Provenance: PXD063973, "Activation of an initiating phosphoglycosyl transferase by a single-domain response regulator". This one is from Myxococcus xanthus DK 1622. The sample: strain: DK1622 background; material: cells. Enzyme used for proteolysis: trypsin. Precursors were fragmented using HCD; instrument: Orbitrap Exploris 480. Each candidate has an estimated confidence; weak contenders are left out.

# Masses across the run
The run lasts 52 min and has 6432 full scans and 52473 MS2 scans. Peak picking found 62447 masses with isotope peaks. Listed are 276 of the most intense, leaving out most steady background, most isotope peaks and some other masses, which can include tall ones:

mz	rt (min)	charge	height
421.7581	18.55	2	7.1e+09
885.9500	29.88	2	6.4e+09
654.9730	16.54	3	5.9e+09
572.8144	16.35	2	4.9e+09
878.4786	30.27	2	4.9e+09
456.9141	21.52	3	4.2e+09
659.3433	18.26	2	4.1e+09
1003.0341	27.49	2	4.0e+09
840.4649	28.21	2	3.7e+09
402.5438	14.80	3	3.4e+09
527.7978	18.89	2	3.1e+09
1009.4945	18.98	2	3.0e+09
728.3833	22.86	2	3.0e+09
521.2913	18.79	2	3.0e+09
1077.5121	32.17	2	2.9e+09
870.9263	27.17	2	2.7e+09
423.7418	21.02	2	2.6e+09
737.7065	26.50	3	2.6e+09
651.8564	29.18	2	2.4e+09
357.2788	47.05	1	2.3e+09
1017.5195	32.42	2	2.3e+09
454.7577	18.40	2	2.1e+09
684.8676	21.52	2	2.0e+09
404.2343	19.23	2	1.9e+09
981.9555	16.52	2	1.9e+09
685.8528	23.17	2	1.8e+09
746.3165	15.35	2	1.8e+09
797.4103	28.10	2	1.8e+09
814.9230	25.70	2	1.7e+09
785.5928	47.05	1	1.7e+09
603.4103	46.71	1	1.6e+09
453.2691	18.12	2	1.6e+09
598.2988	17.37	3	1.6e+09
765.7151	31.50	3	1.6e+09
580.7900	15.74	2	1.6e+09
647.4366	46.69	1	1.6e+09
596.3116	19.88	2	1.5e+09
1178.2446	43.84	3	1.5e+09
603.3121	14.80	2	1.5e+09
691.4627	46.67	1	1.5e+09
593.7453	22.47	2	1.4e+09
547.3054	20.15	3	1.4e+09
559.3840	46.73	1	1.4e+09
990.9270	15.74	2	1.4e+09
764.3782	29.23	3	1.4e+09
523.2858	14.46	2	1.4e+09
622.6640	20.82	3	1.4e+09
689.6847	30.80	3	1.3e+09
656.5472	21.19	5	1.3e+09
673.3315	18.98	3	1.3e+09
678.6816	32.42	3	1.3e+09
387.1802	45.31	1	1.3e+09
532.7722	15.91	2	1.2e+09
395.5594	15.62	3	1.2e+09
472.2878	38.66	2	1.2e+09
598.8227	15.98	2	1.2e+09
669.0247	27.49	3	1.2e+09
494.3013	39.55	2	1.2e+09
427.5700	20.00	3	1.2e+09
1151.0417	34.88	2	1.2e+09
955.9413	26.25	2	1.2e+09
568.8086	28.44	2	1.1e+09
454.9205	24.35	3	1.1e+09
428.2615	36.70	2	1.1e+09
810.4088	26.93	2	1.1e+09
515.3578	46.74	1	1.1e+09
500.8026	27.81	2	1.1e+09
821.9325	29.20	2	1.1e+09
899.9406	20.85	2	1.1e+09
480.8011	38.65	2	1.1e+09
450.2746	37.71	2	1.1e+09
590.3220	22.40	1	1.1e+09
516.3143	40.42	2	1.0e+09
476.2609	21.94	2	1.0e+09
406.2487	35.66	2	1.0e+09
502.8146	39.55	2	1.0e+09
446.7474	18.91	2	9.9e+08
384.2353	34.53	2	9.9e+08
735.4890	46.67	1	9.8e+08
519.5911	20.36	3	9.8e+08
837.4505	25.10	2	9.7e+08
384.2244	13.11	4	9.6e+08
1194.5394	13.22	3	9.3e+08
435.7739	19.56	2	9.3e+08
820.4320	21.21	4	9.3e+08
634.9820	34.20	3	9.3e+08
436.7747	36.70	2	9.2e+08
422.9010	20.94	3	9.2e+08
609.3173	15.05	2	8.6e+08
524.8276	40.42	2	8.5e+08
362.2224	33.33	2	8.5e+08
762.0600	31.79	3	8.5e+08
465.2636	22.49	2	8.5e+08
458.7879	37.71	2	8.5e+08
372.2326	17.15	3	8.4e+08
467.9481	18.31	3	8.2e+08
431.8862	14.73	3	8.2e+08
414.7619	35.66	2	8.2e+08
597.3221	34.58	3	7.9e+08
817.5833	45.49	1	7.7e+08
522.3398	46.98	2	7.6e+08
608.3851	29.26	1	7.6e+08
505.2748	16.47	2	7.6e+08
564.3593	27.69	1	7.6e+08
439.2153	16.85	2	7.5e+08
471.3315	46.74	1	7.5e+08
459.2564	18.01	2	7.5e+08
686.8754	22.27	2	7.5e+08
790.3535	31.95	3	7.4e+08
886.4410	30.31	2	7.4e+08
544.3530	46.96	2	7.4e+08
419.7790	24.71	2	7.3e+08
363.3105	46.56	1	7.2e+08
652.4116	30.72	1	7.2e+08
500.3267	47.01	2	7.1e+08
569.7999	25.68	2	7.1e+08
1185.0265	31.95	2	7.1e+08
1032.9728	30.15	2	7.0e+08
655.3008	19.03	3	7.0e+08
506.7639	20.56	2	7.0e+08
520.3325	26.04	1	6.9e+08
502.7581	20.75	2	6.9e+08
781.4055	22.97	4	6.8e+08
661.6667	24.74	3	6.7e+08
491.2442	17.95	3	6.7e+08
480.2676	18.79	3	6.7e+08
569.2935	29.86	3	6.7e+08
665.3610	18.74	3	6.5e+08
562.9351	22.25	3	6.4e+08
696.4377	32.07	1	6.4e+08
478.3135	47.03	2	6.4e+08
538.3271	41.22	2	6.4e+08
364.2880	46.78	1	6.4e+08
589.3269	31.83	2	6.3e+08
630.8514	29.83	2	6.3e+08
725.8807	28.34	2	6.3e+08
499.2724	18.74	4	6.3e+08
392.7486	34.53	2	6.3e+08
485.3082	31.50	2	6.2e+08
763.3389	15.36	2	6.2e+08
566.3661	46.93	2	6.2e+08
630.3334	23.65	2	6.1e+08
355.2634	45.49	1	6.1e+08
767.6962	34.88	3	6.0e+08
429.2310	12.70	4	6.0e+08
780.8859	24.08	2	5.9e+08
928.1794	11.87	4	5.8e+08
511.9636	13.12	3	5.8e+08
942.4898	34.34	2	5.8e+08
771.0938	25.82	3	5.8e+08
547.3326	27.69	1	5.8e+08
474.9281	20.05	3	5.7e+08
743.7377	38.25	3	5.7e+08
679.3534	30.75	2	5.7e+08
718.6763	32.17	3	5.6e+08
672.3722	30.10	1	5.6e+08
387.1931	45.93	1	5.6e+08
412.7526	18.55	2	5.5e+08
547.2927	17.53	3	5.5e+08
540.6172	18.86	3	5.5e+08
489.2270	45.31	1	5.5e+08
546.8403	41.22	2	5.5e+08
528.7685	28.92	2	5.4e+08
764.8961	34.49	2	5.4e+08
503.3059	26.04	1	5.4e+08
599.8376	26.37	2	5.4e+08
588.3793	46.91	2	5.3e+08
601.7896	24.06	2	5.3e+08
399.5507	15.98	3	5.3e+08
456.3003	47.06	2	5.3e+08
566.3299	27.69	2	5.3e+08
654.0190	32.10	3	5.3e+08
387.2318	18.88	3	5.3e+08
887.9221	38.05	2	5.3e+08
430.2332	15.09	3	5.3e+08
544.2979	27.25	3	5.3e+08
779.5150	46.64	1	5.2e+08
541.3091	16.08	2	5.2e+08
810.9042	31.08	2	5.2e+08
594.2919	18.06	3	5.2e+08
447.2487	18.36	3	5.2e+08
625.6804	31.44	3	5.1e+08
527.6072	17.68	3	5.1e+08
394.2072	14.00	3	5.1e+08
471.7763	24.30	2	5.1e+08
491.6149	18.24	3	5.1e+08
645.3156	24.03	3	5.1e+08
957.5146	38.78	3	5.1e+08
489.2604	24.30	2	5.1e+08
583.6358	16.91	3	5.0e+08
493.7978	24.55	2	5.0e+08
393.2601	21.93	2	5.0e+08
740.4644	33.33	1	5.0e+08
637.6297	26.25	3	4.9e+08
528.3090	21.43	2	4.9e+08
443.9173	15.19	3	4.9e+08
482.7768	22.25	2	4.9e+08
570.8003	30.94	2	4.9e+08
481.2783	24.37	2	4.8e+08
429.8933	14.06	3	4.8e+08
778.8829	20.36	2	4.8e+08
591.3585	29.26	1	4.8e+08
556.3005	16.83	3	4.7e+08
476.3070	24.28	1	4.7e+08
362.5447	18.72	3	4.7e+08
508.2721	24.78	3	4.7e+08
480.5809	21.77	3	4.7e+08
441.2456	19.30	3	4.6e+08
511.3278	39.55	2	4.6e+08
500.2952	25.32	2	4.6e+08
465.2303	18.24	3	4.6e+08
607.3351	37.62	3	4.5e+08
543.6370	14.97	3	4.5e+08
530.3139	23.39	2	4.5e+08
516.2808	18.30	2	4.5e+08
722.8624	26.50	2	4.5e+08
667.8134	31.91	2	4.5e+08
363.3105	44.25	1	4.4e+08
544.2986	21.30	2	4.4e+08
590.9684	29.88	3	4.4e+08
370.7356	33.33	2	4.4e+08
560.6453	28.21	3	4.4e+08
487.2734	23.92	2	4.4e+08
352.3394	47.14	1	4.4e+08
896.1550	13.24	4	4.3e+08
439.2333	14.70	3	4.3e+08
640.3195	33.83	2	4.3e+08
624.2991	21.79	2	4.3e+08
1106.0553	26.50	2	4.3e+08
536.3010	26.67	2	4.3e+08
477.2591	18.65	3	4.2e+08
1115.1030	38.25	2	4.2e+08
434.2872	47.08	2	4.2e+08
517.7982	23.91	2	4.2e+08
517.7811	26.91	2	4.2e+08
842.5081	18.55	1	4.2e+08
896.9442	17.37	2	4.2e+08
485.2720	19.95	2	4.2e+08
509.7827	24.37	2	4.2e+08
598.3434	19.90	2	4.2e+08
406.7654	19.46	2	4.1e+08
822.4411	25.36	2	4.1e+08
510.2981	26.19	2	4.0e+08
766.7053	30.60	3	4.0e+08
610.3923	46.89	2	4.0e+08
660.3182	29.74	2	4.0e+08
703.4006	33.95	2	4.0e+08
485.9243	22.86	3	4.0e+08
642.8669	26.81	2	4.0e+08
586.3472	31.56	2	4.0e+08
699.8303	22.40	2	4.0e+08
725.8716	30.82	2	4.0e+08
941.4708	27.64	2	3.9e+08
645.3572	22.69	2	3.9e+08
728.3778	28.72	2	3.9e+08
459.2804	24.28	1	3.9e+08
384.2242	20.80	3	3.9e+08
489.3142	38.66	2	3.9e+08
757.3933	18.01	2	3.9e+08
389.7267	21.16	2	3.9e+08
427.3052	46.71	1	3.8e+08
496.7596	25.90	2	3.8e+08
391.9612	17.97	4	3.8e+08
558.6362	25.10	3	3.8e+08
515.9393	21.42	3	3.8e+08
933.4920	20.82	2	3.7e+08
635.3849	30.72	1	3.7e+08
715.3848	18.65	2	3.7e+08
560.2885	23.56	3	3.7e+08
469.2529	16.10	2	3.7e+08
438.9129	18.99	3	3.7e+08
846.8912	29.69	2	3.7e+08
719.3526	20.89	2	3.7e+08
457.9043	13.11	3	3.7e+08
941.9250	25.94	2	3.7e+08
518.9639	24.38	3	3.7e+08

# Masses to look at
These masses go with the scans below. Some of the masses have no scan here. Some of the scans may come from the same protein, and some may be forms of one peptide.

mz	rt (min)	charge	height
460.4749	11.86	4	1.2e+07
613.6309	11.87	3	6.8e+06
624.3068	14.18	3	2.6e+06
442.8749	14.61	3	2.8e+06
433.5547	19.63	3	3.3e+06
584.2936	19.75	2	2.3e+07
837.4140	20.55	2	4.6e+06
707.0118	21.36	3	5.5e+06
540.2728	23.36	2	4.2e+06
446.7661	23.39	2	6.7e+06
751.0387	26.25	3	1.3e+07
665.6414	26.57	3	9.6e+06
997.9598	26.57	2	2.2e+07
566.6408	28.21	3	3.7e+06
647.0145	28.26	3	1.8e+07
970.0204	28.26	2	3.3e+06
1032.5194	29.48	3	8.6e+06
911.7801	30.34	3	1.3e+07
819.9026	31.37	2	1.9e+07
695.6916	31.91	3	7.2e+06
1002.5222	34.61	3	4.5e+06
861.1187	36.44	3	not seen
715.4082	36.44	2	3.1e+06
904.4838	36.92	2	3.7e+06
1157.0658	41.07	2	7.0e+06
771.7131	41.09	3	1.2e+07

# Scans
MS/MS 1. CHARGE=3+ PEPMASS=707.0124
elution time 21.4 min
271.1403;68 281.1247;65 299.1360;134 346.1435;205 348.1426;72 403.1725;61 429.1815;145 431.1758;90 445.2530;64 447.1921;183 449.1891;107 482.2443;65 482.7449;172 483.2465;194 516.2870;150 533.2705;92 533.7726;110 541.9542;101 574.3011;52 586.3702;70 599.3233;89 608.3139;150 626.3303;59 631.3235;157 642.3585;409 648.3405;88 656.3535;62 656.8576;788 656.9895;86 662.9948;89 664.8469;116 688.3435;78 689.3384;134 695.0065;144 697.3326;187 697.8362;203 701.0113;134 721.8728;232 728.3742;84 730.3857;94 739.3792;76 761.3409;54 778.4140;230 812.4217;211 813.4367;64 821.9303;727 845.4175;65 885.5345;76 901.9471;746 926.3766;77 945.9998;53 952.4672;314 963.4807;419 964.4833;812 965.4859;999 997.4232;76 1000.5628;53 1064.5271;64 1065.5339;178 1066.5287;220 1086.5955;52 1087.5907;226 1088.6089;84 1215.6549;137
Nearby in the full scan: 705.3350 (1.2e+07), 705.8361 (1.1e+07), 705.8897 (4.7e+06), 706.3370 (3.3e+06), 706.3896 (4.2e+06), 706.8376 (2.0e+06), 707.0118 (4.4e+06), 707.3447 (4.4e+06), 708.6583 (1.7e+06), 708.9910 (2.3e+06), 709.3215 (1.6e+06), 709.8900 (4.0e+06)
Likeliest peptide: GGTTC(+57.02)SLNLRVDDVDAAAQR (confident)
Source protein: Glyoxalase family protein (MXAN_5527, Q1D103)
Assignments:
445.2530  y4
516.2870  y5
631.3235  y6
730.3857  y7
845.4175  y8
608.3139  y11++
664.8469  y12++
721.8728  y13++
778.4140  y14++
821.9303  y15++
901.9471  y16++
952.4672  y17++
299.1360  b4-H2O
701.0113  prec-H2O+++
271.1403  internal AAQ

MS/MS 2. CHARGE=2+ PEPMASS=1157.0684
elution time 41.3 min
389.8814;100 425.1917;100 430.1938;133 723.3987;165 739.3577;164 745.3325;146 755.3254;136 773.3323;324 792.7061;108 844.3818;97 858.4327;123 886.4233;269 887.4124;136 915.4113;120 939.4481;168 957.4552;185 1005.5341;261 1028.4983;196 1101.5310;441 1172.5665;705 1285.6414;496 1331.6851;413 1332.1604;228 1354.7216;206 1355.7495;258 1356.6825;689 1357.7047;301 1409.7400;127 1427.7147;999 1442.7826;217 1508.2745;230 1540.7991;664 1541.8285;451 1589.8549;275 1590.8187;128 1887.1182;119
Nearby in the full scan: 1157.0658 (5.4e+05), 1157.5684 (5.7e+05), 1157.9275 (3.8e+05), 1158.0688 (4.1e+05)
Likeliest peptide: GLSGDDEVIAALASQFTQAEYK (probable)
Source protein: Cyclic nucleotide-binding domain protein (MXAN_6249, Q1CYZ5)
Assignments:
739.3577  y6
1101.5310  y9
1172.5665  y10
1285.6414  y11
1356.6825  y12
1540.7991  y14
430.1938  b5
773.3323  b8
886.4233  b9
957.4552  b10
1028.4983  b11
1427.7147  b15
755.3254  b8-H2O
939.4481  b10-H2O

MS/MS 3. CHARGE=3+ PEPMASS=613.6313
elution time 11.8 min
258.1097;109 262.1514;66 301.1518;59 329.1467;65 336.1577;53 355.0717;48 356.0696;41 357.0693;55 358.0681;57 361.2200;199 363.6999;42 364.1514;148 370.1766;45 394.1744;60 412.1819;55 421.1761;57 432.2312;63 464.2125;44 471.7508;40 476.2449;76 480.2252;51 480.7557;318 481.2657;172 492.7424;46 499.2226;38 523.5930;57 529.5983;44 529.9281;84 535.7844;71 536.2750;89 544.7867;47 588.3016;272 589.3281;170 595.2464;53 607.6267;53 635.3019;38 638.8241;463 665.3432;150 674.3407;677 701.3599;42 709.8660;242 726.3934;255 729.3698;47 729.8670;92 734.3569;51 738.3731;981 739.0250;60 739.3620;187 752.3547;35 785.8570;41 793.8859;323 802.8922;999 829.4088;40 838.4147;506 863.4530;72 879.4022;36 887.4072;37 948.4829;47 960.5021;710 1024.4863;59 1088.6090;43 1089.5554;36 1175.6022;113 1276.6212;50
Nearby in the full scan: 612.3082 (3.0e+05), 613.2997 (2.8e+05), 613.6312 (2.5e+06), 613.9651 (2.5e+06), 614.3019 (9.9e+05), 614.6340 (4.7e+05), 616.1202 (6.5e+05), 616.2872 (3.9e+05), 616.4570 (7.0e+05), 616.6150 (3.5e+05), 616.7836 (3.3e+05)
Likeliest peptide: YAEGAATSQPHHLDVSR (confident)
Source protein: Conserved domain protein (MXAN_2993, Q1D821)
Assignments:
262.1514  y2
361.2200  y3
476.2449  y4
589.3281  y5
726.3934  y6
363.6999  y6++
863.4530  y7
432.2312  y7++
960.5021  y8
480.7557  y8++
544.7867  y9++
1175.6022  y10
588.3016  y10++
638.8241  y11++
674.3407  y12++
709.8660  y13++
738.3731  y14++
802.8922  y15++
838.4147  y16++
364.1514  b3
421.1761  b4
471.7508  y8-H2O++
535.7844  y9-H2O++
536.2750  y9-NH3++
665.3432  y12-H2O++
701.3599  y13-NH3++
729.3698  y14-H2O++
729.8670  y14-NH3++
793.8859  y15-H2O++
829.4088  y16-H2O++
336.1577  a3
607.6267  prec-H2O+++
258.1097  internal AEG
301.1518  internal GAAT
329.1467  internal AEGA

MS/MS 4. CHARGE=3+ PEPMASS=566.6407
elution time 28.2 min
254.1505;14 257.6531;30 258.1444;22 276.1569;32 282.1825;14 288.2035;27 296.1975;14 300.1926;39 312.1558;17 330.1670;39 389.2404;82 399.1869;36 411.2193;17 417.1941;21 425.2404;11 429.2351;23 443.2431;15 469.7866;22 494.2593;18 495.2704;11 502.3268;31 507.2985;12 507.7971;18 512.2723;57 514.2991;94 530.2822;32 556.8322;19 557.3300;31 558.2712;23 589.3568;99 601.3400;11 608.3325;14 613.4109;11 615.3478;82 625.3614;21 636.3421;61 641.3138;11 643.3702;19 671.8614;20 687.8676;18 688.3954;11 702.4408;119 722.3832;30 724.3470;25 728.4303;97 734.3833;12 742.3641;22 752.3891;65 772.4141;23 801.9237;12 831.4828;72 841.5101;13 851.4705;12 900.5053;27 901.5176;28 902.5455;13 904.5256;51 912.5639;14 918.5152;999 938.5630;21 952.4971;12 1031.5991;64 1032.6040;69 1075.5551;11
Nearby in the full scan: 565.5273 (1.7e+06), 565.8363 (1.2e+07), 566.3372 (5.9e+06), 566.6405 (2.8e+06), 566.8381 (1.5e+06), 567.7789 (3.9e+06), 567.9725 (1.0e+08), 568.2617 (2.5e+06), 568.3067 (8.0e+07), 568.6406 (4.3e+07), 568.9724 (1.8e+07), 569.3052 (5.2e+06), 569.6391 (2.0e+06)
Likeliest peptide: GPVTAPVSHYLETLGR picked at isotope +1 (likely)
Source protein: Conserved domain protein (MXAN_2993, Q1D821), if the peptide is right
Assignments:
688.3954  y6
851.4705  y7
1075.5551  y9
636.3421  y11++
671.8614  y12++
722.3832  y13++
254.1505  b3

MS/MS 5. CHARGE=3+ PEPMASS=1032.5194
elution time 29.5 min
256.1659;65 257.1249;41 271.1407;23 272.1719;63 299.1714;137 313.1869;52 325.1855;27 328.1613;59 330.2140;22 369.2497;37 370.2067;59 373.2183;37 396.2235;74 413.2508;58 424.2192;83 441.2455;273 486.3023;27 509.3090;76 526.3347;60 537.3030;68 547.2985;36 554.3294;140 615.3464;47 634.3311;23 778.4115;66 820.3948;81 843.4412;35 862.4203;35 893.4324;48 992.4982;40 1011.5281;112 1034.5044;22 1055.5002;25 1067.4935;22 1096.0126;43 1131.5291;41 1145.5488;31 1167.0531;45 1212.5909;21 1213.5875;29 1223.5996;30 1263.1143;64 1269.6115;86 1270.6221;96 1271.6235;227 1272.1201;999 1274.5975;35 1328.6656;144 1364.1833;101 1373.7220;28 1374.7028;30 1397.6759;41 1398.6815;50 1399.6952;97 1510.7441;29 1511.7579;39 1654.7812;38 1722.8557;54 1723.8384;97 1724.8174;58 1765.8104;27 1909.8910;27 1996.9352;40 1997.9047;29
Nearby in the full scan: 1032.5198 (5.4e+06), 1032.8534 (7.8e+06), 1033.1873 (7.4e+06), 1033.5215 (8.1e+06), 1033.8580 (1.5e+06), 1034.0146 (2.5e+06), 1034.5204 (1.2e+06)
Likeliest peptide: LGQAAIPLAAGHSGEPDIQGGYVDYELTPR (confident)
Source protein: Cyclic nucleotide-binding domain protein (MXAN_6249, Q1CYZ5)
Assignments:
272.1719  y2
373.2183  y3
486.3023  y4
615.3464  y5
778.4115  y6
893.4324  y7
992.4982  y8
1212.5909  y10
1269.6115  y11
1397.6759  y12
1510.7441  y13
1722.8557  y15
1271.6235  y24++
299.1714  b3
370.2067  b4
441.2455  b5
554.3294  b6
1373.7220  b15
1263.1143  y24-NH3++
424.2192  b5-NH3
537.3030  b6-NH3
413.2508  a5
526.3347  a6
256.1659  internal AAI
257.1249  internal GQA
271.1407  internal QAA
313.1869  internal LAAG
328.1613  internal GQAA
547.2985  internal PLAAGH
1213.5875  y10 isotope
1270.6221  y11 isotope
1398.6815  y12 isotope
1511.7579  y13 isotope

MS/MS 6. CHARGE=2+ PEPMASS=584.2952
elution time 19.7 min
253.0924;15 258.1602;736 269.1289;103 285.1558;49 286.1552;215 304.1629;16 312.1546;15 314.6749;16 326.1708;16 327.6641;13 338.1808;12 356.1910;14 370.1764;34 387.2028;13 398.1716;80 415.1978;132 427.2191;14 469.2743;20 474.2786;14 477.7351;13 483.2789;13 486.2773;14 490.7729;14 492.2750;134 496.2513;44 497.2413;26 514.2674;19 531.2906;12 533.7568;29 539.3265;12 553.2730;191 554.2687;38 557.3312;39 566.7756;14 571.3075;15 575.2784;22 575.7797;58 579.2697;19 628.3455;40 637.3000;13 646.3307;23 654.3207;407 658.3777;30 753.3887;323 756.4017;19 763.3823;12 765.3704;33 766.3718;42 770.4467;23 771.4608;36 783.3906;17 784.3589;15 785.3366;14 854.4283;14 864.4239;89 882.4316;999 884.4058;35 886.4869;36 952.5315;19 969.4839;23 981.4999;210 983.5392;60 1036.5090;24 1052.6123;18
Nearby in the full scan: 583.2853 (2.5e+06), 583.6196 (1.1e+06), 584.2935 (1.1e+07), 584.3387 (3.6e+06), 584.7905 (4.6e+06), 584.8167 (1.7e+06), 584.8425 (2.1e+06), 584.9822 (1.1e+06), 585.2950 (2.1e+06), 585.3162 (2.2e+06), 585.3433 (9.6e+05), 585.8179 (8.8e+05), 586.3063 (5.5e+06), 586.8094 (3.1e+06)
Likeliest peptide: WVEVTGGTYR (confident)
Source protein: Cyclic nucleotide-binding domain protein (MXAN_6249, Q1CYZ5)
Assignments:
338.1808  y2
496.2513  y4
553.2730  y5
654.3207  y6
327.6641  y6++
753.3887  y7
882.4316  y8
981.4999  y9
286.1552  b2
415.1978  b3
514.2674  b4
637.3000  y6-NH3
864.4239  y8-H2O
258.1602  a2
387.2028  a3
575.7797  prec-NH3++

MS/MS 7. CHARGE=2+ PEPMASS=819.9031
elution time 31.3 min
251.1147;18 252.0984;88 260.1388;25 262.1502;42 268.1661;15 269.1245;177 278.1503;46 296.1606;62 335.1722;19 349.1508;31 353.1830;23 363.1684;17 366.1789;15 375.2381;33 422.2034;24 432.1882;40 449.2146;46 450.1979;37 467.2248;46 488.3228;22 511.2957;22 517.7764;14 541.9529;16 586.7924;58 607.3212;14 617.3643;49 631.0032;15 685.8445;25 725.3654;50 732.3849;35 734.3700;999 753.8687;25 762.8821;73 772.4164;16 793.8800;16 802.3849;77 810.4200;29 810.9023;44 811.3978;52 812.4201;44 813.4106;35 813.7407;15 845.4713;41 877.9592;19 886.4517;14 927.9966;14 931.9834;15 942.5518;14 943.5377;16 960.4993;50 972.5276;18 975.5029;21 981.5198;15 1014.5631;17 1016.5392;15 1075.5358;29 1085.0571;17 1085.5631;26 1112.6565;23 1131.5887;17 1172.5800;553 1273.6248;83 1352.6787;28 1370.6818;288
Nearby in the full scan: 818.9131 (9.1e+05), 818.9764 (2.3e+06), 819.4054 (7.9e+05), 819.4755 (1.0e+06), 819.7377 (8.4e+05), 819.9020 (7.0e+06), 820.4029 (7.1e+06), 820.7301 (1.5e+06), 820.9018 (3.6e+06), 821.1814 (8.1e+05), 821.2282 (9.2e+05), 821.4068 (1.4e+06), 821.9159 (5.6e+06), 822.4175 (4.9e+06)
Likeliest peptide: NGPPTPDDLDELLSR (confident)
Source protein: Cyclic nucleotide-binding domain protein (MXAN_6249, Q1CYZ5)
Assignments:
262.1502  y2
375.2381  y3
488.3228  y4
617.3643  y5
732.3849  y6
845.4713  y7
960.4993  y8
1075.5358  y9
1172.5800  y10
586.7924  y10++
1273.6248  y11
1370.6818  y12
685.8445  y12++
734.3700  y13++
762.8821  y14++
269.1245  b3
366.1789  b4
467.2248  b5
1352.6787  y12-H2O
725.3654  y13-H2O++
753.8687  y14-H2O++
251.1147  b3-H2O
252.0984  b3-NH3
349.1508  b4-NH3
449.2146  b5-H2O
450.1979  b5-NH3
810.9023  prec-H2O++
811.3978  prec-NH3++
278.1503  internal PPT-H2O
296.1606  internal PPT
353.1830  internal GPPT

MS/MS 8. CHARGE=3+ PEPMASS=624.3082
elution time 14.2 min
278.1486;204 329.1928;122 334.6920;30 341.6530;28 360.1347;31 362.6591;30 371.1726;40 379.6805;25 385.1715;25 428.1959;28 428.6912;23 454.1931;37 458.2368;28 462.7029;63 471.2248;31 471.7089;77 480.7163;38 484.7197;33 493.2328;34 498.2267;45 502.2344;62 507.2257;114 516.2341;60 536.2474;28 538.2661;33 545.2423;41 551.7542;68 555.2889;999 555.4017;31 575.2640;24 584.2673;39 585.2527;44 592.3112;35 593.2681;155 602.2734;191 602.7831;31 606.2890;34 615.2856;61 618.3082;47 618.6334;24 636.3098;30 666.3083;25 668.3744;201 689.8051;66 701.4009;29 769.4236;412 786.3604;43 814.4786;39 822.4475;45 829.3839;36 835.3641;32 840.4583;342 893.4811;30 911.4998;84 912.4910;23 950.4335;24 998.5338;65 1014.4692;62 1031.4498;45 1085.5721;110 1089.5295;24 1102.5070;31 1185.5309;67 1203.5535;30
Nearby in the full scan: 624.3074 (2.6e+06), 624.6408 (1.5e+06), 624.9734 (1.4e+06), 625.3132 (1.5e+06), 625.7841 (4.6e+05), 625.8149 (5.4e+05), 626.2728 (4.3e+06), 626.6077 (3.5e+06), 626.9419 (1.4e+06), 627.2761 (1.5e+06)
Likeliest peptide: MNNKNPSSSAATLPEGPR (confident)
Source protein: Glyoxalase family protein (MXAN_5527, Q1D103)
Assignments:
329.1928  y3
458.2368  y4
555.2889  y5
278.1486  y5++
668.3744  y6
334.6920  y6++
769.4236  y7
840.4583  y8
911.4998  y9
998.5338  y10
1085.5721  y11
360.1347  b3
602.2734  b5
786.3604  b7
480.7163  b9++
1031.4498  b10
516.2341  b10++
1102.5070  b11
551.7542  b11++
1203.5535  b12
538.2661  y5-NH3
822.4475  y8-H2O
893.4811  y9-H2O
584.2673  b5-H2O
585.2527  b5-NH3
341.6530  b6-NH3++
385.1715  b7-NH3++
428.1959  b8-H2O++
428.6912  b8-NH3++
471.7089  b9-H2O++
507.2257  b10-H2O++
1185.5309  b12-H2O
593.2681  b12-H2O++
618.3082  prec-H2O+++
618.6334  prec-NH3+++

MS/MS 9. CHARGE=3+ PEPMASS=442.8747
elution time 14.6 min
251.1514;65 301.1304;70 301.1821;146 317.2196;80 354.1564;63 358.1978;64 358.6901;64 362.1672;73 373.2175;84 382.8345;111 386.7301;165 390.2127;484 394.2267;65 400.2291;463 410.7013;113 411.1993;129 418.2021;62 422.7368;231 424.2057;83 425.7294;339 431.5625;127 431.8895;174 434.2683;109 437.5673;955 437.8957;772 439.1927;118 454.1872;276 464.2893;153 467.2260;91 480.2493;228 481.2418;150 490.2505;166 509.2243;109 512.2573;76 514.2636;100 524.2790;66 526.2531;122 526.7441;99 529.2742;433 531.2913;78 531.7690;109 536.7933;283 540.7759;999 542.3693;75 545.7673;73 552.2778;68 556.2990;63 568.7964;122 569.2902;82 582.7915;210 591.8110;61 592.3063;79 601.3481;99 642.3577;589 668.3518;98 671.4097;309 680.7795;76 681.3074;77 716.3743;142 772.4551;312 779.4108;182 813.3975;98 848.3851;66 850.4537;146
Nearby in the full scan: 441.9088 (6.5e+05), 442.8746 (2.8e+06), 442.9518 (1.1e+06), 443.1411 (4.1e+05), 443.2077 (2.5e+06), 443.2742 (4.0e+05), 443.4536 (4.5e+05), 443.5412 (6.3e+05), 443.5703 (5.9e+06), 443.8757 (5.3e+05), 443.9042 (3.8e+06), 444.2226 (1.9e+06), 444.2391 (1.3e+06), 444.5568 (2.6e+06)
Likeliest peptide: DMTEAHLEGPAR (confident)
Source protein: Conserved domain protein (MXAN_2993, Q1D821)
Assignments:
400.2291  y4
529.2742  y5
642.3577  y6
779.4108  y7
390.2127  y7++
850.4537  y8
425.7294  y8++
490.2505  y9++
540.7759  y10++
481.2418  y9-H2O++
531.7690  y10-H2O++
439.1927  internal TEAH
Further peaks fit a co-eluting peptide: QQLDKDHFGIK (3+, m/z 443.57): y3 317.2196, y4 464.2893, y5 601.3481, y6 716.3743

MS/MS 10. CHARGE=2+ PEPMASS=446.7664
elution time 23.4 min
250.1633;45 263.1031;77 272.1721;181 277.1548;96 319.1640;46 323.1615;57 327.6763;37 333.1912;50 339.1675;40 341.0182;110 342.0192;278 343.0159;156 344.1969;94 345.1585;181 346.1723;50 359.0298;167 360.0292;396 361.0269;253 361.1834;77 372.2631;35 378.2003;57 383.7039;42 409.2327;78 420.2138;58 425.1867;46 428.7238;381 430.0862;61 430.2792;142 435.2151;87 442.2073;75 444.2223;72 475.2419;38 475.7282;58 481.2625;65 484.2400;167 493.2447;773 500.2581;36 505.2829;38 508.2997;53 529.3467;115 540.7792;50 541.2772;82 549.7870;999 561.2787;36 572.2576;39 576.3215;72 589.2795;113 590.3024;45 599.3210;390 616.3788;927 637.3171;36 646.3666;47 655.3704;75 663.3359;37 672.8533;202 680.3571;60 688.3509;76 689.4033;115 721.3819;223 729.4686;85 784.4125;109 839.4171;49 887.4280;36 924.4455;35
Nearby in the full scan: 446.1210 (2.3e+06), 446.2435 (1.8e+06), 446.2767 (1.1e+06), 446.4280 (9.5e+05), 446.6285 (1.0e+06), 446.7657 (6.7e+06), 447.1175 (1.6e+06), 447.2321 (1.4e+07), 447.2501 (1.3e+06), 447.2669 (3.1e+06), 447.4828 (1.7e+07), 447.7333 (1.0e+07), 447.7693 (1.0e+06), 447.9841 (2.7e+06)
Likeliest peptide: YLSVAALR (confident)
Source protein: Conserved domain protein (MXAN_2993, Q1D821)
Assignments:
430.2792  y4
529.3467  y5
616.3788  y6
729.4686  y7
277.1548  b2
Further peaks fit a co-eluting peptide: MNVPFVIETTHRGER (4+, m/z 447.23): b3 345.1585, y3 361.1834, b5 589.2795, b6 688.3509

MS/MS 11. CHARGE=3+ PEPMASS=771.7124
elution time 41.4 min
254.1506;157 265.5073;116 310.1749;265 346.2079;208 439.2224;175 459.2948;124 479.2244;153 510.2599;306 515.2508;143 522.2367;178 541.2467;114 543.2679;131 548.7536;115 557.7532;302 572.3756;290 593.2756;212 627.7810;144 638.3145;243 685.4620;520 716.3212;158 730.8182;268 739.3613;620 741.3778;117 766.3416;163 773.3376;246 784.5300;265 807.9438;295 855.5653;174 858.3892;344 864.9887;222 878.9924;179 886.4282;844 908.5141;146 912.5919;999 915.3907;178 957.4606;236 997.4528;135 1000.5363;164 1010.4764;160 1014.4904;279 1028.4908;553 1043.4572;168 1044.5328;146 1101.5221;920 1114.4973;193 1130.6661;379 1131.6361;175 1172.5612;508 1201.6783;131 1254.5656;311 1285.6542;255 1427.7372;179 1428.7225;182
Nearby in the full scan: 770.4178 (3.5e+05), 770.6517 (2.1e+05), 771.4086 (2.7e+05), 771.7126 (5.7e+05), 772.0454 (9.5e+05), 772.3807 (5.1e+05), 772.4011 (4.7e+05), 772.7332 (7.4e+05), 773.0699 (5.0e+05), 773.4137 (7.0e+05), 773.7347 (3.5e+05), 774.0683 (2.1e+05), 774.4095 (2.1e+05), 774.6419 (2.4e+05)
The same neutral mass as scan 2, in a different charge state and at about the same time. Shared peaks include scan 2's b8, b9, b10, b11, y6, y9, y10 and y11.
Likeliest peptide: GLSGDDEVIAALASQFTQAEYK (confident)
Source protein: Cyclic nucleotide-binding domain protein (MXAN_6249, Q1CYZ5)
Assignments:
310.1749  y2
439.2224  y3
510.2599  y4
638.3145  y5
739.3613  y6
1014.4904  y8
1101.5221  y9
1172.5612  y10
1285.6542  y11
1427.7372  y13
773.3376  b8
886.4282  b9
957.4606  b10
1028.4908  b11
997.4528  y8-NH3
1010.4764  b11-H2O

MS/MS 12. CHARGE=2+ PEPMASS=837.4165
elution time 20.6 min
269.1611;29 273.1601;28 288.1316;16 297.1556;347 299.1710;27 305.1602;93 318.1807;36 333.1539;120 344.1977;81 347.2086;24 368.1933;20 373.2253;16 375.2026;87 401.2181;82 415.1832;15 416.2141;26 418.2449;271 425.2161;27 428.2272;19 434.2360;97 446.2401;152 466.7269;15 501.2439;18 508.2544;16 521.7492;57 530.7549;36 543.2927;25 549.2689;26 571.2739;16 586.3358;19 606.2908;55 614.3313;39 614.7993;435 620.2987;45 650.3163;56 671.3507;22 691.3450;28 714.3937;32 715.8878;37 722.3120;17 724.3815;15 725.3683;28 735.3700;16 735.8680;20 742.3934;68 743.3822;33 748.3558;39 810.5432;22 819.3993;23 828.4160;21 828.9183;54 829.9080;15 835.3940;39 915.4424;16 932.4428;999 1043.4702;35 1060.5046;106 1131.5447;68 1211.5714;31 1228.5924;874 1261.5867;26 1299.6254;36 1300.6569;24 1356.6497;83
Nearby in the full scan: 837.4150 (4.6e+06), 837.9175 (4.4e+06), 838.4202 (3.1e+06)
Likeliest peptide: GFLGAPAQPSGAADTSAR (confident)
Source protein: Conserved domain protein (MXAN_2993, Q1D821)
Assignments:
434.2360  y4
549.2689  y5
620.2987  y6
691.3450  y7
748.3558  y8
835.3940  y9
932.4428  y10
466.7269  y10++
1060.5046  y11
530.7549  y11++
1131.5447  y12
1228.5924  y13
614.7993  y13++
1299.6254  y14
650.3163  y14++
1356.6497  y15
735.3700  y16++
318.1807  b3
375.2026  b4
446.2401  b5
543.2927  b6
614.3313  b7
742.3934  b8
1043.4702  y11-NH3
521.7492  y11-H2O++
1211.5714  y13-NH3
606.2908  y13-NH3++
428.2272  b5-H2O
724.3815  b8-H2O
725.3683  b8-NH3
347.2086  a4
418.2449  a5
586.3358  a7
714.3937  a8
828.4160  prec-H2O++
297.1556  internal PAQ
368.1933  internal APAQ
735.8680  y16++ isotope

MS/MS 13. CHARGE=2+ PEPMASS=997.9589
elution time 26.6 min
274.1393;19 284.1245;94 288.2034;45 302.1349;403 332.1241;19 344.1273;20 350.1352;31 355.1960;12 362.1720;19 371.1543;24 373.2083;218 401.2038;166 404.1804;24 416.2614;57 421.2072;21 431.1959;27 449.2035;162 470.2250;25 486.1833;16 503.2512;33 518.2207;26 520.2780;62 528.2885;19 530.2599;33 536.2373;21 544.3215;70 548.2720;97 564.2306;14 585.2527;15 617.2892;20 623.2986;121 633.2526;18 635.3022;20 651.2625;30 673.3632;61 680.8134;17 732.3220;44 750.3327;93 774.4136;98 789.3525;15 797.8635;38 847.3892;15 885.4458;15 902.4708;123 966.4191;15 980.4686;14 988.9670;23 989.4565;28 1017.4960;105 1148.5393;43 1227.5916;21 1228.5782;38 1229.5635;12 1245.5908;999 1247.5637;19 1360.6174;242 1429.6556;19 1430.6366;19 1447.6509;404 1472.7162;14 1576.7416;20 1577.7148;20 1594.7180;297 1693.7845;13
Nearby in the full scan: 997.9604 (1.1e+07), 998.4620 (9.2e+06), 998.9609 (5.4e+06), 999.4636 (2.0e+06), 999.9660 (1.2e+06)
Likeliest peptide: VSDVFSDPMDQTEQQLR (confident)
Source protein: Cyclic nucleotide-binding domain protein (MXAN_6249, Q1CYZ5)
Assignments:
288.2034  y2
416.2614  y3
544.3215  y4
673.3632  y5
774.4136  y6
902.4708  y7
1017.4960  y8
1148.5393  y9
1245.5908  y10
623.2986  y10++
1360.6174  y11
680.8134  y11++
1447.6509  y12
1594.7180  y13
797.8635  y13++
1693.7845  y14
302.1349  b3
401.2038  b4
548.2720  b5
635.3022  b6
750.3327  b7
847.3892  b8
885.4458  y7-NH3
1227.5916  y10-H2O
789.3525  y13-NH3++
284.1245  b3-H2O
530.2599  b5-H2O
617.2892  b6-H2O
732.3220  b7-H2O
274.1393  a3
373.2083  a4
520.2780  a5
989.4565  prec-NH3++
332.1241  internal FSD-H2O
344.1273  internal DPM
350.1352  internal FSD
362.1720  internal DVF
449.2035  internal SDVF

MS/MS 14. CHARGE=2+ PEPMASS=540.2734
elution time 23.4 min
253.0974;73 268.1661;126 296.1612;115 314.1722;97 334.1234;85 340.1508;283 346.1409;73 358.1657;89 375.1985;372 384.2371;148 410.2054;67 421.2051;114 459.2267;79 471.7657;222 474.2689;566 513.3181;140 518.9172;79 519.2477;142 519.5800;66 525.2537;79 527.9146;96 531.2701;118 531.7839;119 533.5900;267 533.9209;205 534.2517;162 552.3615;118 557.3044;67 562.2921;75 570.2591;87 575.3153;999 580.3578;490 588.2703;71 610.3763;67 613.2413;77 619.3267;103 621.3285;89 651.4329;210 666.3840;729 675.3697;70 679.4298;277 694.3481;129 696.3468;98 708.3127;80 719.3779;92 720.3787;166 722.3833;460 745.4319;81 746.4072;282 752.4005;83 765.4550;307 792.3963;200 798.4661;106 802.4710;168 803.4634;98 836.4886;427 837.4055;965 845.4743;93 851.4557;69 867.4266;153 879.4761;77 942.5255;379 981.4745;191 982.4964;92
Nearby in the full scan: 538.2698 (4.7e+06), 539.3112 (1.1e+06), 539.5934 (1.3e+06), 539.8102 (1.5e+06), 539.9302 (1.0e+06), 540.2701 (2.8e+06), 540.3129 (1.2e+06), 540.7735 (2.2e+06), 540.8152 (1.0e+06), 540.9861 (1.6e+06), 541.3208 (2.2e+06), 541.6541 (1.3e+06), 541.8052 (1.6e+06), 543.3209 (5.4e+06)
Likeliest peptide: ELDFTVEAR (probable)
Source protein: Conserved domain protein (MXAN_2993, Q1D821)
Assignments:
375.1985  y3
474.2689  y4
575.3153  y5
722.3833  y6
837.4055  y7
358.1657  b3
557.3044  y5-H2O
410.2054  y7-H2O++
340.1508  b3-H2O
588.2703  b5-H2O
531.2701  prec-H2O++
Further peaks fit a co-eluting peptide: RAGVPVVPVALQGTEK (3+, m/z 540.99): b4 384.2371, b6 580.3578, y6 675.3697, b7 679.4298, y7 746.4072, y8 845.4743, y9 942.5255

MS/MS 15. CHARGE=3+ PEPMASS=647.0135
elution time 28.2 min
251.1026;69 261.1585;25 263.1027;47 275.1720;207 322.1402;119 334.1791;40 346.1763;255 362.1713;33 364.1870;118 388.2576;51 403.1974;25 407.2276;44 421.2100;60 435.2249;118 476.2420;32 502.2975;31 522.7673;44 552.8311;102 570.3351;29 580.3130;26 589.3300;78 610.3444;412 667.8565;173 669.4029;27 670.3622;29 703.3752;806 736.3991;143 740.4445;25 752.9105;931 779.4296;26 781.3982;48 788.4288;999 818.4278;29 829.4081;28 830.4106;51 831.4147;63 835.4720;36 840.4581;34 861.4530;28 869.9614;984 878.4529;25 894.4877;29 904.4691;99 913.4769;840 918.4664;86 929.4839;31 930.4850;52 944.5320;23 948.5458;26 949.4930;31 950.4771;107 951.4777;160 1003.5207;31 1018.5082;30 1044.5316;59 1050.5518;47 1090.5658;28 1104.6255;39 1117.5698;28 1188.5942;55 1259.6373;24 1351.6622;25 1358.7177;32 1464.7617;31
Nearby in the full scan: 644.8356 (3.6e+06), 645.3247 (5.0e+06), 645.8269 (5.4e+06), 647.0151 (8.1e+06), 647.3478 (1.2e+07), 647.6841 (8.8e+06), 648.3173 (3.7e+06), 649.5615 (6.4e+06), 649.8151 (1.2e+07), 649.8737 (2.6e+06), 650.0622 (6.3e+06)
Likeliest peptide: LSYAVADDRLVFSNIGAK (confident)
Source protein: Cyclic nucleotide-binding domain protein (MXAN_6249, Q1CYZ5)
Assignments:
275.1720  y3
388.2576  y4
502.2975  y5
589.3300  y6
736.3991  y7
835.4720  y8
948.5458  y9
552.8311  y10++
610.3444  y11++
667.8565  y12++
703.3752  y13++
752.9105  y14++
788.4288  y15++
869.9614  y16++
580.3130  y16+++
913.4769  y17++
364.1870  b3
435.2249  b4
861.4530  b16++
779.4296  y15-H2O++
904.4691  y17-H2O++
346.1763  b3-H2O
407.2276  a4
251.1026  internal SY
322.1402  internal SYA
334.1791  internal YAV
421.2100  internal SYAV

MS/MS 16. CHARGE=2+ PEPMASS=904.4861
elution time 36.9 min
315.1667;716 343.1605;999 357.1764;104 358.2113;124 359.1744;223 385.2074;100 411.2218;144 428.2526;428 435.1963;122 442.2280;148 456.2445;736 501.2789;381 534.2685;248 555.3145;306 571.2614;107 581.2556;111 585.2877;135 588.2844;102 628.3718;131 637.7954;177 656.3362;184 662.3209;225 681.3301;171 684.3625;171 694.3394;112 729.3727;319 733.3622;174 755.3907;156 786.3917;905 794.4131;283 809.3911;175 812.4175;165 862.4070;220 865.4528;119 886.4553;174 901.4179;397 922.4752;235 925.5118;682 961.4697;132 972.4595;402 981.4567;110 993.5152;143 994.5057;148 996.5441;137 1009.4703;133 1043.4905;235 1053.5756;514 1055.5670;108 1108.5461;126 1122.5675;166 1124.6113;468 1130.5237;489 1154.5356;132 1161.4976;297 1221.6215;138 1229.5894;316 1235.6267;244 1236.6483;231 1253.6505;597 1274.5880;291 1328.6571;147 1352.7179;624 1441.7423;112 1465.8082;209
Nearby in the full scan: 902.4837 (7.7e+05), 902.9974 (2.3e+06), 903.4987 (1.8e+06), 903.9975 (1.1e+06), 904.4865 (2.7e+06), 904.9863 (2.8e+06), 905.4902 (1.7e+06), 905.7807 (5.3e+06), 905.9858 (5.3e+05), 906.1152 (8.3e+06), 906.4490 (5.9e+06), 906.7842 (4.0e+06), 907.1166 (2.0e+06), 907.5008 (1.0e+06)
Likeliest peptide: AGDVIVEAGAPAEHVFLL (probable)
Source protein: Cyclic nucleotide-binding domain protein (MXAN_6249, Q1CYZ5)
Assignments:
628.3718  y5
925.5118  y8
996.5441  y9
1053.5756  y10
1124.6113  y11
1253.6505  y12
1352.7179  y13
1465.8082  y14
343.1605  b4
456.2445  b5
555.3145  b6
684.3625  b7
755.3907  b8
812.4175  b9
1235.6267  y12-H2O
794.4131  b9-H2O
865.4528  b10-H2O
315.1667  a4
428.2526  a5
357.1764  internal VEAG
385.2074  internal GDVI
435.1963  internal PAEH
534.2685  internal PAEHV
681.3301  internal PAEHVF

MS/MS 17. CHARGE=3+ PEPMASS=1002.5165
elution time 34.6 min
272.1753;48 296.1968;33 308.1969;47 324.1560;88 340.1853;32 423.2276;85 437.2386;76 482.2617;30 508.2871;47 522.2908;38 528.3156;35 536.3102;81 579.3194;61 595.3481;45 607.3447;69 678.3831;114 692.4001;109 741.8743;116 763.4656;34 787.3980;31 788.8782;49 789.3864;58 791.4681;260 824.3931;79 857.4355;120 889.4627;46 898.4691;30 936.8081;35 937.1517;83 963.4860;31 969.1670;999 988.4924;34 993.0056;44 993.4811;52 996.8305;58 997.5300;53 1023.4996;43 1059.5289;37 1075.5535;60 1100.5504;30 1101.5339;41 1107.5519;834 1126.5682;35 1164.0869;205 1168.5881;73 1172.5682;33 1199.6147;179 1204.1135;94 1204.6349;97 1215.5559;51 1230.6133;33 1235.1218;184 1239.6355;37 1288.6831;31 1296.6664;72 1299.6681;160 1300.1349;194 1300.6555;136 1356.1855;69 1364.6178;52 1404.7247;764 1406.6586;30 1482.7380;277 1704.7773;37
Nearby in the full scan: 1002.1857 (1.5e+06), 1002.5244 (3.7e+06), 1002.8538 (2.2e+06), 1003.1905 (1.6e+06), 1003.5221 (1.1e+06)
Likeliest peptide: VPPLEAALPAAVVEAPPEEEREYVSWR picked at isotope +1 (probable)
Source protein: Conserved domain protein (MXAN_2993, Q1D821)
Assignments:
788.8782  y12++
824.3931  y13++
1023.4996  y17++
1107.5519  y19++
1164.0869  y20++
1199.6147  y21++
1235.1218  y22++
1299.6681  y23++
1356.1855  y24++
1404.7247  y25++
936.8081  y25+++
969.1670  y26+++
536.3102  b5
607.3447  b6
678.3831  b7
791.4681  b8
1364.6178  y10-H2O
308.1969  internal PPL
324.1560  internal PPE
340.1853  internal PLE
437.2386  internal PPLE
482.2617  internal PLEAA
595.3481  internal PLEAAL
789.3864  y12++ isotope

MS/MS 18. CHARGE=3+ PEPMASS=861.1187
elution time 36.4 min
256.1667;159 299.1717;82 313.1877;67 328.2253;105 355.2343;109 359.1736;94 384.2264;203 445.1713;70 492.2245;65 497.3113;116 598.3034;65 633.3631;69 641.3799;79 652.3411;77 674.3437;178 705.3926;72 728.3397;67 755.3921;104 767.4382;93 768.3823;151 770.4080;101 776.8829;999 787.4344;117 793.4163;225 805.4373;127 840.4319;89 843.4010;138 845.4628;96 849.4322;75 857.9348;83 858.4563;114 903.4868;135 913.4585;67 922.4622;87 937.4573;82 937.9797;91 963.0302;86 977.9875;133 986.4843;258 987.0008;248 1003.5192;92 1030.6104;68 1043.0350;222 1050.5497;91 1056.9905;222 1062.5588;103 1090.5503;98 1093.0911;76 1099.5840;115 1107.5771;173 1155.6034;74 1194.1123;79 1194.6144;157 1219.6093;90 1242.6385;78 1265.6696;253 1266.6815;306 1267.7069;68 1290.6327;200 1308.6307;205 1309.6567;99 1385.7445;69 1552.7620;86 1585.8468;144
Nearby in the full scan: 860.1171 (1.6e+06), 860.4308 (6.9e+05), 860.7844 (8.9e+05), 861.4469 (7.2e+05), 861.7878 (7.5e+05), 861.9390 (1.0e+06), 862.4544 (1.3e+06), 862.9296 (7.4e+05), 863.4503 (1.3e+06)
Likeliest peptide: AAIQLLQEEPVVAETMAIHNTFR (confident)
Source protein: Aminotransferase, class I (MXAN_1560, Q1DC11)
Assignments:
674.3437  y5
787.4344  y6
858.4563  y7
1090.5503  y9
1219.6093  y10
1290.6327  y11
1585.8468  y14
793.4163  y14++
857.9348  y15++
922.4622  y16++
986.4843  y17++
1043.0350  y18++
1099.5840  y19++
256.1667  b3
384.2264  b4
497.3113  b5
770.4080  y6-NH3
849.4322  y15-NH3++
913.4585  y16-H2O++
977.9875  y17-NH3++
313.1877  internal AIQ
355.2343  internal IQL

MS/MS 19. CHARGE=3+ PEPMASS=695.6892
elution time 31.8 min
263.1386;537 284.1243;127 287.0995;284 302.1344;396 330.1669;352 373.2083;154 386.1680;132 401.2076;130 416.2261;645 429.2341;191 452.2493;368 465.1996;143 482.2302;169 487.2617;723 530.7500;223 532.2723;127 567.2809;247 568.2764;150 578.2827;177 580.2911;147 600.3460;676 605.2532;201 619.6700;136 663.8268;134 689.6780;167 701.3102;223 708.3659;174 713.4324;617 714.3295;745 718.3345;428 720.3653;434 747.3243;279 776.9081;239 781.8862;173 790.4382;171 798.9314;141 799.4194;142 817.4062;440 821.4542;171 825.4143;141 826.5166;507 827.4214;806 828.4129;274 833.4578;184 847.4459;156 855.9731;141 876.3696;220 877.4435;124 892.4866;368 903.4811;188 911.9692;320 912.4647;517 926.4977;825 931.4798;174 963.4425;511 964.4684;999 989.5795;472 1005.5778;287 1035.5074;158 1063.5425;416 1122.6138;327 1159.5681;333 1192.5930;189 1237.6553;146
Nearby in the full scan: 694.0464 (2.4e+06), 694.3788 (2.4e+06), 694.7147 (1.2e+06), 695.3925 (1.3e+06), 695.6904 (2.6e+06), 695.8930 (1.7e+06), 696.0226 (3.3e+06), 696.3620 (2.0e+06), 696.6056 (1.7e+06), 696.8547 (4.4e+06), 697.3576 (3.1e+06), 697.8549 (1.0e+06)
Likeliest peptide: YVEDVNKDPVVLFDGFTK (confident)
Source protein: Aminotransferase, class I (MXAN_1560, Q1DC11)
Assignments:
452.2493  y4
567.2809  y5
827.4214  y7
926.4977  y8
1122.6138  y10
1237.6553  y11
847.4459  y15++
911.9692  y16++
263.1386  b2
963.4425  b8
482.2302  b8++
530.7500  b9++
1159.5681  b10
580.2911  b10++
817.4062  b14++
689.6780  prec-H2O+++
912.4647  y16++ isotope
Further peaks fit a co-eluting peptide: NGDVIAIATFDVR (2+, m/z 695.86): b3 287.0995, b4 386.1680, y6 708.3659, y7 821.4542, y8 892.4866, y9 1005.5778

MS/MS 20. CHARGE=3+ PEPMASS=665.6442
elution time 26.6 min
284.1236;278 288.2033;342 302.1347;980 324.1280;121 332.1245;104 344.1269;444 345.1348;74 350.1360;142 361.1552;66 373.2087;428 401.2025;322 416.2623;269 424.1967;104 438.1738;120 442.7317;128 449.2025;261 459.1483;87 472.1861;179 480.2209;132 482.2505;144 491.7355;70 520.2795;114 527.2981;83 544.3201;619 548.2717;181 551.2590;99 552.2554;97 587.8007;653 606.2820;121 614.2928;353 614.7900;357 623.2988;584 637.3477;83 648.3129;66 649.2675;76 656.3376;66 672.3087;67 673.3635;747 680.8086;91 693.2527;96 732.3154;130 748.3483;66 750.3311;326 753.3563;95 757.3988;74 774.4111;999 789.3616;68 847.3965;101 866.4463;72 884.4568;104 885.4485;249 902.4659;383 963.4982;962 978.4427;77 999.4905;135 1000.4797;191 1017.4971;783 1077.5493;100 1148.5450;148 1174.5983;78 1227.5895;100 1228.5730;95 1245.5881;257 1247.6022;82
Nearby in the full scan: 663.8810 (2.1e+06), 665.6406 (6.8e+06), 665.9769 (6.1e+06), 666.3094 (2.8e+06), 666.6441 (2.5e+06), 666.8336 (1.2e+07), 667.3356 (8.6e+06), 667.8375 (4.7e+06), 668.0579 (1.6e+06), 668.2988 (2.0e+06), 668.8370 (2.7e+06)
The same neutral mass as scan 13, at another charge and at about the same time. Recurring here: scan 13's y5, y6, y7, y8, y9, y10, y10++ and y11++.
Likeliest peptide: VSDVFSDPMDQTEQQLR (confident)
Source protein: Cyclic nucleotide-binding domain protein (MXAN_6249, Q1CYZ5)
Assignments:
288.2033  y2
416.2623  y3
544.3201  y4
673.3635  y5
774.4111  y6
902.4659  y7
1017.4971  y8
1148.5450  y9
1245.5881  y10
623.2988  y10++
680.8086  y11++
302.1347  b3
401.2025  b4
548.2717  b5
750.3311  b7
527.2981  y4-NH3
656.3376  y5-NH3
884.4568  y7-H2O
885.4485  y7-NH3
442.7317  y7-H2O++
999.4905  y8-H2O
1000.4797  y8-NH3
1227.5895  y10-H2O
1228.5730  y10-NH3
614.2928  y10-H2O++
614.7900  y10-NH3++
284.1236  b3-H2O
732.3154  b7-H2O
373.2087  a4
520.2795  a5
332.1245  internal FSD-H2O
344.1269  internal DPM
350.1360  internal FSD
449.2025  internal SDVF
472.1861  internal PMDQ

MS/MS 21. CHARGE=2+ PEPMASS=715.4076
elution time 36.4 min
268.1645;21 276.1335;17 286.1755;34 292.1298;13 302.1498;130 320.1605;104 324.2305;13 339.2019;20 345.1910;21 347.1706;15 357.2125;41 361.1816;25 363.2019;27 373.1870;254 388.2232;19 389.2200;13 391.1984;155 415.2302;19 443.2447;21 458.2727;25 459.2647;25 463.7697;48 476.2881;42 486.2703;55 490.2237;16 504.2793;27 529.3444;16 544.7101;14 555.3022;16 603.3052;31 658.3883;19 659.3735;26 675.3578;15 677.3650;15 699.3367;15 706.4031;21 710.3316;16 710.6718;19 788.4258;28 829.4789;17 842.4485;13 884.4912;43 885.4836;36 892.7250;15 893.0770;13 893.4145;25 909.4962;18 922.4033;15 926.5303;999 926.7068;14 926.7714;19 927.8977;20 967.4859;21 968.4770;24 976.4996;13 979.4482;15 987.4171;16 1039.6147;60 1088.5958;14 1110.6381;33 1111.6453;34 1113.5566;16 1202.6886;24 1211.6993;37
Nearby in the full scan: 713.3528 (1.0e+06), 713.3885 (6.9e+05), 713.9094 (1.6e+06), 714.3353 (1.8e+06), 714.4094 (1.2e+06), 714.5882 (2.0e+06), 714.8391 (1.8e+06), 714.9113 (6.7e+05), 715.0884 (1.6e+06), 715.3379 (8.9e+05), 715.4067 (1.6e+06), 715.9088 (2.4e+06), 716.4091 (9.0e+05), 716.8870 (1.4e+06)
Likeliest peptide: AFTAIPILLEGER (confident)
Source protein: Aminotransferase, class I (MXAN_1560, Q1DC11)
Assignments:
361.1816  y3
490.2237  y4
603.3052  y5
829.4789  y7
926.5303  y8
463.7697  y8++
1039.6147  y9
1110.6381  y10
1211.6993  y11
320.1605  b3
391.1984  b4
504.2793  b5
909.4962  y8-NH3
302.1498  b3-H2O
373.1870  b4-H2O
486.2703  b5-H2O
363.2019  a4
476.2881  a5
706.4031  prec-H2O++
268.1645  internal TAI-H2O
286.1755  internal TAI
324.2305  internal IPI
1111.6453  y10 isotope

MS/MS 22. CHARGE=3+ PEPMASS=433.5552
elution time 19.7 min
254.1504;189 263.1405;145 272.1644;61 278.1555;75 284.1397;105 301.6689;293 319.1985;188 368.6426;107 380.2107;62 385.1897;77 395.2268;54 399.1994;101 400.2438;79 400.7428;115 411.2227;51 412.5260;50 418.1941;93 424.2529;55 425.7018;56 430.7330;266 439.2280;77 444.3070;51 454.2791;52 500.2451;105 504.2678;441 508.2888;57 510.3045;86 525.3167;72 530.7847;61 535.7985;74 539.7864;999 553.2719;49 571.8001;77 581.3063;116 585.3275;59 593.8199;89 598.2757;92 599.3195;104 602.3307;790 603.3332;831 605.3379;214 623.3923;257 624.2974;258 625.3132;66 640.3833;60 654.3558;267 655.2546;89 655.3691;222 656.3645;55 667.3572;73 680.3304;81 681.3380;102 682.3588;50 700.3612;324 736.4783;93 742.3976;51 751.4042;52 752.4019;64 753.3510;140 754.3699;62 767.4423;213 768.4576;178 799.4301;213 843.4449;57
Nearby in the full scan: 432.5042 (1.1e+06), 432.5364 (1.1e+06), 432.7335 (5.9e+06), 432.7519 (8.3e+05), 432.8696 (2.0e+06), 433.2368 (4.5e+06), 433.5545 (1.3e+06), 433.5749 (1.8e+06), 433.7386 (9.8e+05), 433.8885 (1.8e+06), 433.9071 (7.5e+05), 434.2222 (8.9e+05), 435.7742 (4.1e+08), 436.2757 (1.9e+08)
Likeliest peptide: GYAFTAEDLRR (confident)
Source protein: Aminotransferase, class I (MXAN_1560, Q1DC11)
Assignments:
444.3070  y3
380.2107  y6++
430.7330  y7++
504.2678  y8++
539.7864  y9++
530.7847  y9-H2O++
Further peaks fit a co-eluting peptide: GGIGTIVTVTHDK (3+, m/z 433.24): y3 399.1994, y4 500.2451, y5 599.3195, y6 700.3612, y7 799.4301

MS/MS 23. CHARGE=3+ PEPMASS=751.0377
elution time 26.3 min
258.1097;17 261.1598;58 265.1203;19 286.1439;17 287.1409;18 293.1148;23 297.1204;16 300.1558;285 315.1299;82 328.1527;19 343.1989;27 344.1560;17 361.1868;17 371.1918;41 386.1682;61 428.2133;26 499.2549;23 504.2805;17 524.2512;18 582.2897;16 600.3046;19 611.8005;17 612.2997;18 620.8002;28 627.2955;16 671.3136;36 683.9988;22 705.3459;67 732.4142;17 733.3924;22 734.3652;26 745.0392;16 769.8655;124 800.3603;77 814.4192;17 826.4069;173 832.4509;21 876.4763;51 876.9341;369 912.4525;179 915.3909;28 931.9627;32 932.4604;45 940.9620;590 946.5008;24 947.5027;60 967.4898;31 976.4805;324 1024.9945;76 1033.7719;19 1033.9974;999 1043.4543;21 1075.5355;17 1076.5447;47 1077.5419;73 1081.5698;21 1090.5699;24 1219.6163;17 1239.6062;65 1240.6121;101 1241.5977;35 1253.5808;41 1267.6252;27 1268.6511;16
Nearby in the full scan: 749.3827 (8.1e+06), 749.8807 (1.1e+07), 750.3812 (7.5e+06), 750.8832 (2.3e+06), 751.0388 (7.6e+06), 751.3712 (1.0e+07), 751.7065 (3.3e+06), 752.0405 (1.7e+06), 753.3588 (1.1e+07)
Likeliest peptide: AIDAGATLERPIQDEFYGER (confident)
Source protein: Glyoxalase family protein (MXAN_5527, Q1D103)
Assignments:
361.1868  y3
524.2512  y4
671.3136  y5
800.3603  y6
915.3909  y7
1043.4543  y8
1253.5808  y10
627.2955  y10++
705.3459  y11++
769.8655  y12++
826.4069  y13++
876.9341  y14++
912.4525  y15++
940.9620  y16++
976.4805  y17++
1033.9974  y18++
300.1558  b3
371.1918  b4
428.2133  b5
499.2549  b6
600.3046  b7
344.1560  y3-NH3
931.9627  y16-H2O++
932.4604  y16-NH3++
967.4898  y17-H2O++
1024.9945  y18-H2O++
582.2897  b7-H2O
343.1989  a4
745.0392  prec-H2O+++
315.1299  internal DAGA
Further peaks fit a co-eluting peptide: FLYENTNLESIR (2+, m/z 749.88): b2 261.1598, y4 504.2805, y7 832.4509, y8 946.5008, y9 1075.5355

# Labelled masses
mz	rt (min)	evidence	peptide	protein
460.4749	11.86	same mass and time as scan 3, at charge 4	YAEGAATSQPHHLDVSR	Conserved domain protein (Q1D821)
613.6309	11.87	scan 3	YAEGAATSQPHHLDVSR	Conserved domain protein (Q1D821)
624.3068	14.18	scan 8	MNNKNPSSSAATLPEGPR	Glyoxalase family protein (Q1D103)
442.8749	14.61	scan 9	DMTEAHLEGPAR	Conserved domain protein (Q1D821)
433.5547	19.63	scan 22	GYAFTAEDLRR	Aminotransferase, class I (Q1DC11)
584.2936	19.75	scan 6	WVEVTGGTYR	Cyclic nucleotide-binding domain protein (Q1CYZ5)
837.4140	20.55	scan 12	GFLGAPAQPSGAADTSAR	Conserved domain protein (Q1D821)
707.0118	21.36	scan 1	GGTTC(+57.02)SLNLRVDDVDAAAQR	Glyoxalase family protein (Q1D103)
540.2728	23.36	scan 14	ELDFTVEAR	Conserved domain protein (Q1D821)
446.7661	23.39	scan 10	YLSVAALR	Conserved domain protein (Q1D821)
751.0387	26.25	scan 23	AIDAGATLERPIQDEFYGER	Glyoxalase family protein (Q1D103)
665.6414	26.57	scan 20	VSDVFSDPMDQTEQQLR	Cyclic nucleotide-binding domain protein (Q1CYZ5)
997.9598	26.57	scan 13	VSDVFSDPMDQTEQQLR	Cyclic nucleotide-binding domain protein (Q1CYZ5)
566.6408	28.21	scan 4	GPVTAPVSHYLETLGR picked at isotope +1 (uncertain)	Conserved domain protein (Q1D821), if the peptide is right
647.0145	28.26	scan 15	LSYAVADDRLVFSNIGAK	Cyclic nucleotide-binding domain protein (Q1CYZ5)
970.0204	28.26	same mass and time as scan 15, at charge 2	LSYAVADDRLVFSNIGAK	Cyclic nucleotide-binding domain protein (Q1CYZ5)
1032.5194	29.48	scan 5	LGQAAIPLAAGHSGEPDIQGGYVDYELTPR	Cyclic nucleotide-binding domain protein (Q1CYZ5)
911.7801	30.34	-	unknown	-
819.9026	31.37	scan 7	NGPPTPDDLDELLSR	Cyclic nucleotide-binding domain protein (Q1CYZ5)
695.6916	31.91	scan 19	YVEDVNKDPVVLFDGFTK	Aminotransferase, class I (Q1DC11)
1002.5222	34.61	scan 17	VPPLEAALPAAVVEAPPEEEREYVSWR picked at isotope +1	Conserved domain protein (Q1D821)
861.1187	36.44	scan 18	AAIQLLQEEPVVAETMAIHNTFR	Aminotransferase, class I (Q1DC11)
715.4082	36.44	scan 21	AFTAIPILLEGER	Aminotransferase, class I (Q1DC11)
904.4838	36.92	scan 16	AGDVIVEAGAPAEHVFLL	Cyclic nucleotide-binding domain protein (Q1CYZ5)
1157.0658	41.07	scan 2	GLSGDDEVIAALASQFTQAEYK	Cyclic nucleotide-binding domain protein (Q1CYZ5)
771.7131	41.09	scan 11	GLSGDDEVIAALASQFTQAEYK	Cyclic nucleotide-binding domain protein (Q1CYZ5)

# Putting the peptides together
- Scans 1, 8 and 23: 3 peptides of Glyoxalase family protein (MXAN_5527, Q1D103). These scans cover residues 1-18 and 84-123 of its 159 residues.
- Scans 2, 5, 6, 7, 11, 13, 15, 16 and 20: 7 peptides of Cyclic nucleotide-binding domain protein (MXAN_6249, Q1CYZ5). These scans cover residues 48-57, 62-79, 95-134, 222-251, 268-284 and 320-334 of its 465 residues.
- Scans 3, 9, 10, 12, 14 and 17: 6 peptides of Conserved domain protein (MXAN_2993, Q1D821). These scans cover residues 283-291, 345-371, 395-406, 445-452, 578-594 and 662-679 of its 784 residues. Scan 4 may belong here too.
- Scans 18, 19, 21 and 22: 4 peptides of Aminotransferase, class I (MXAN_1560, Q1DC11). These scans cover residues 144-167, 235-252 and 292-314 of its 429 residues.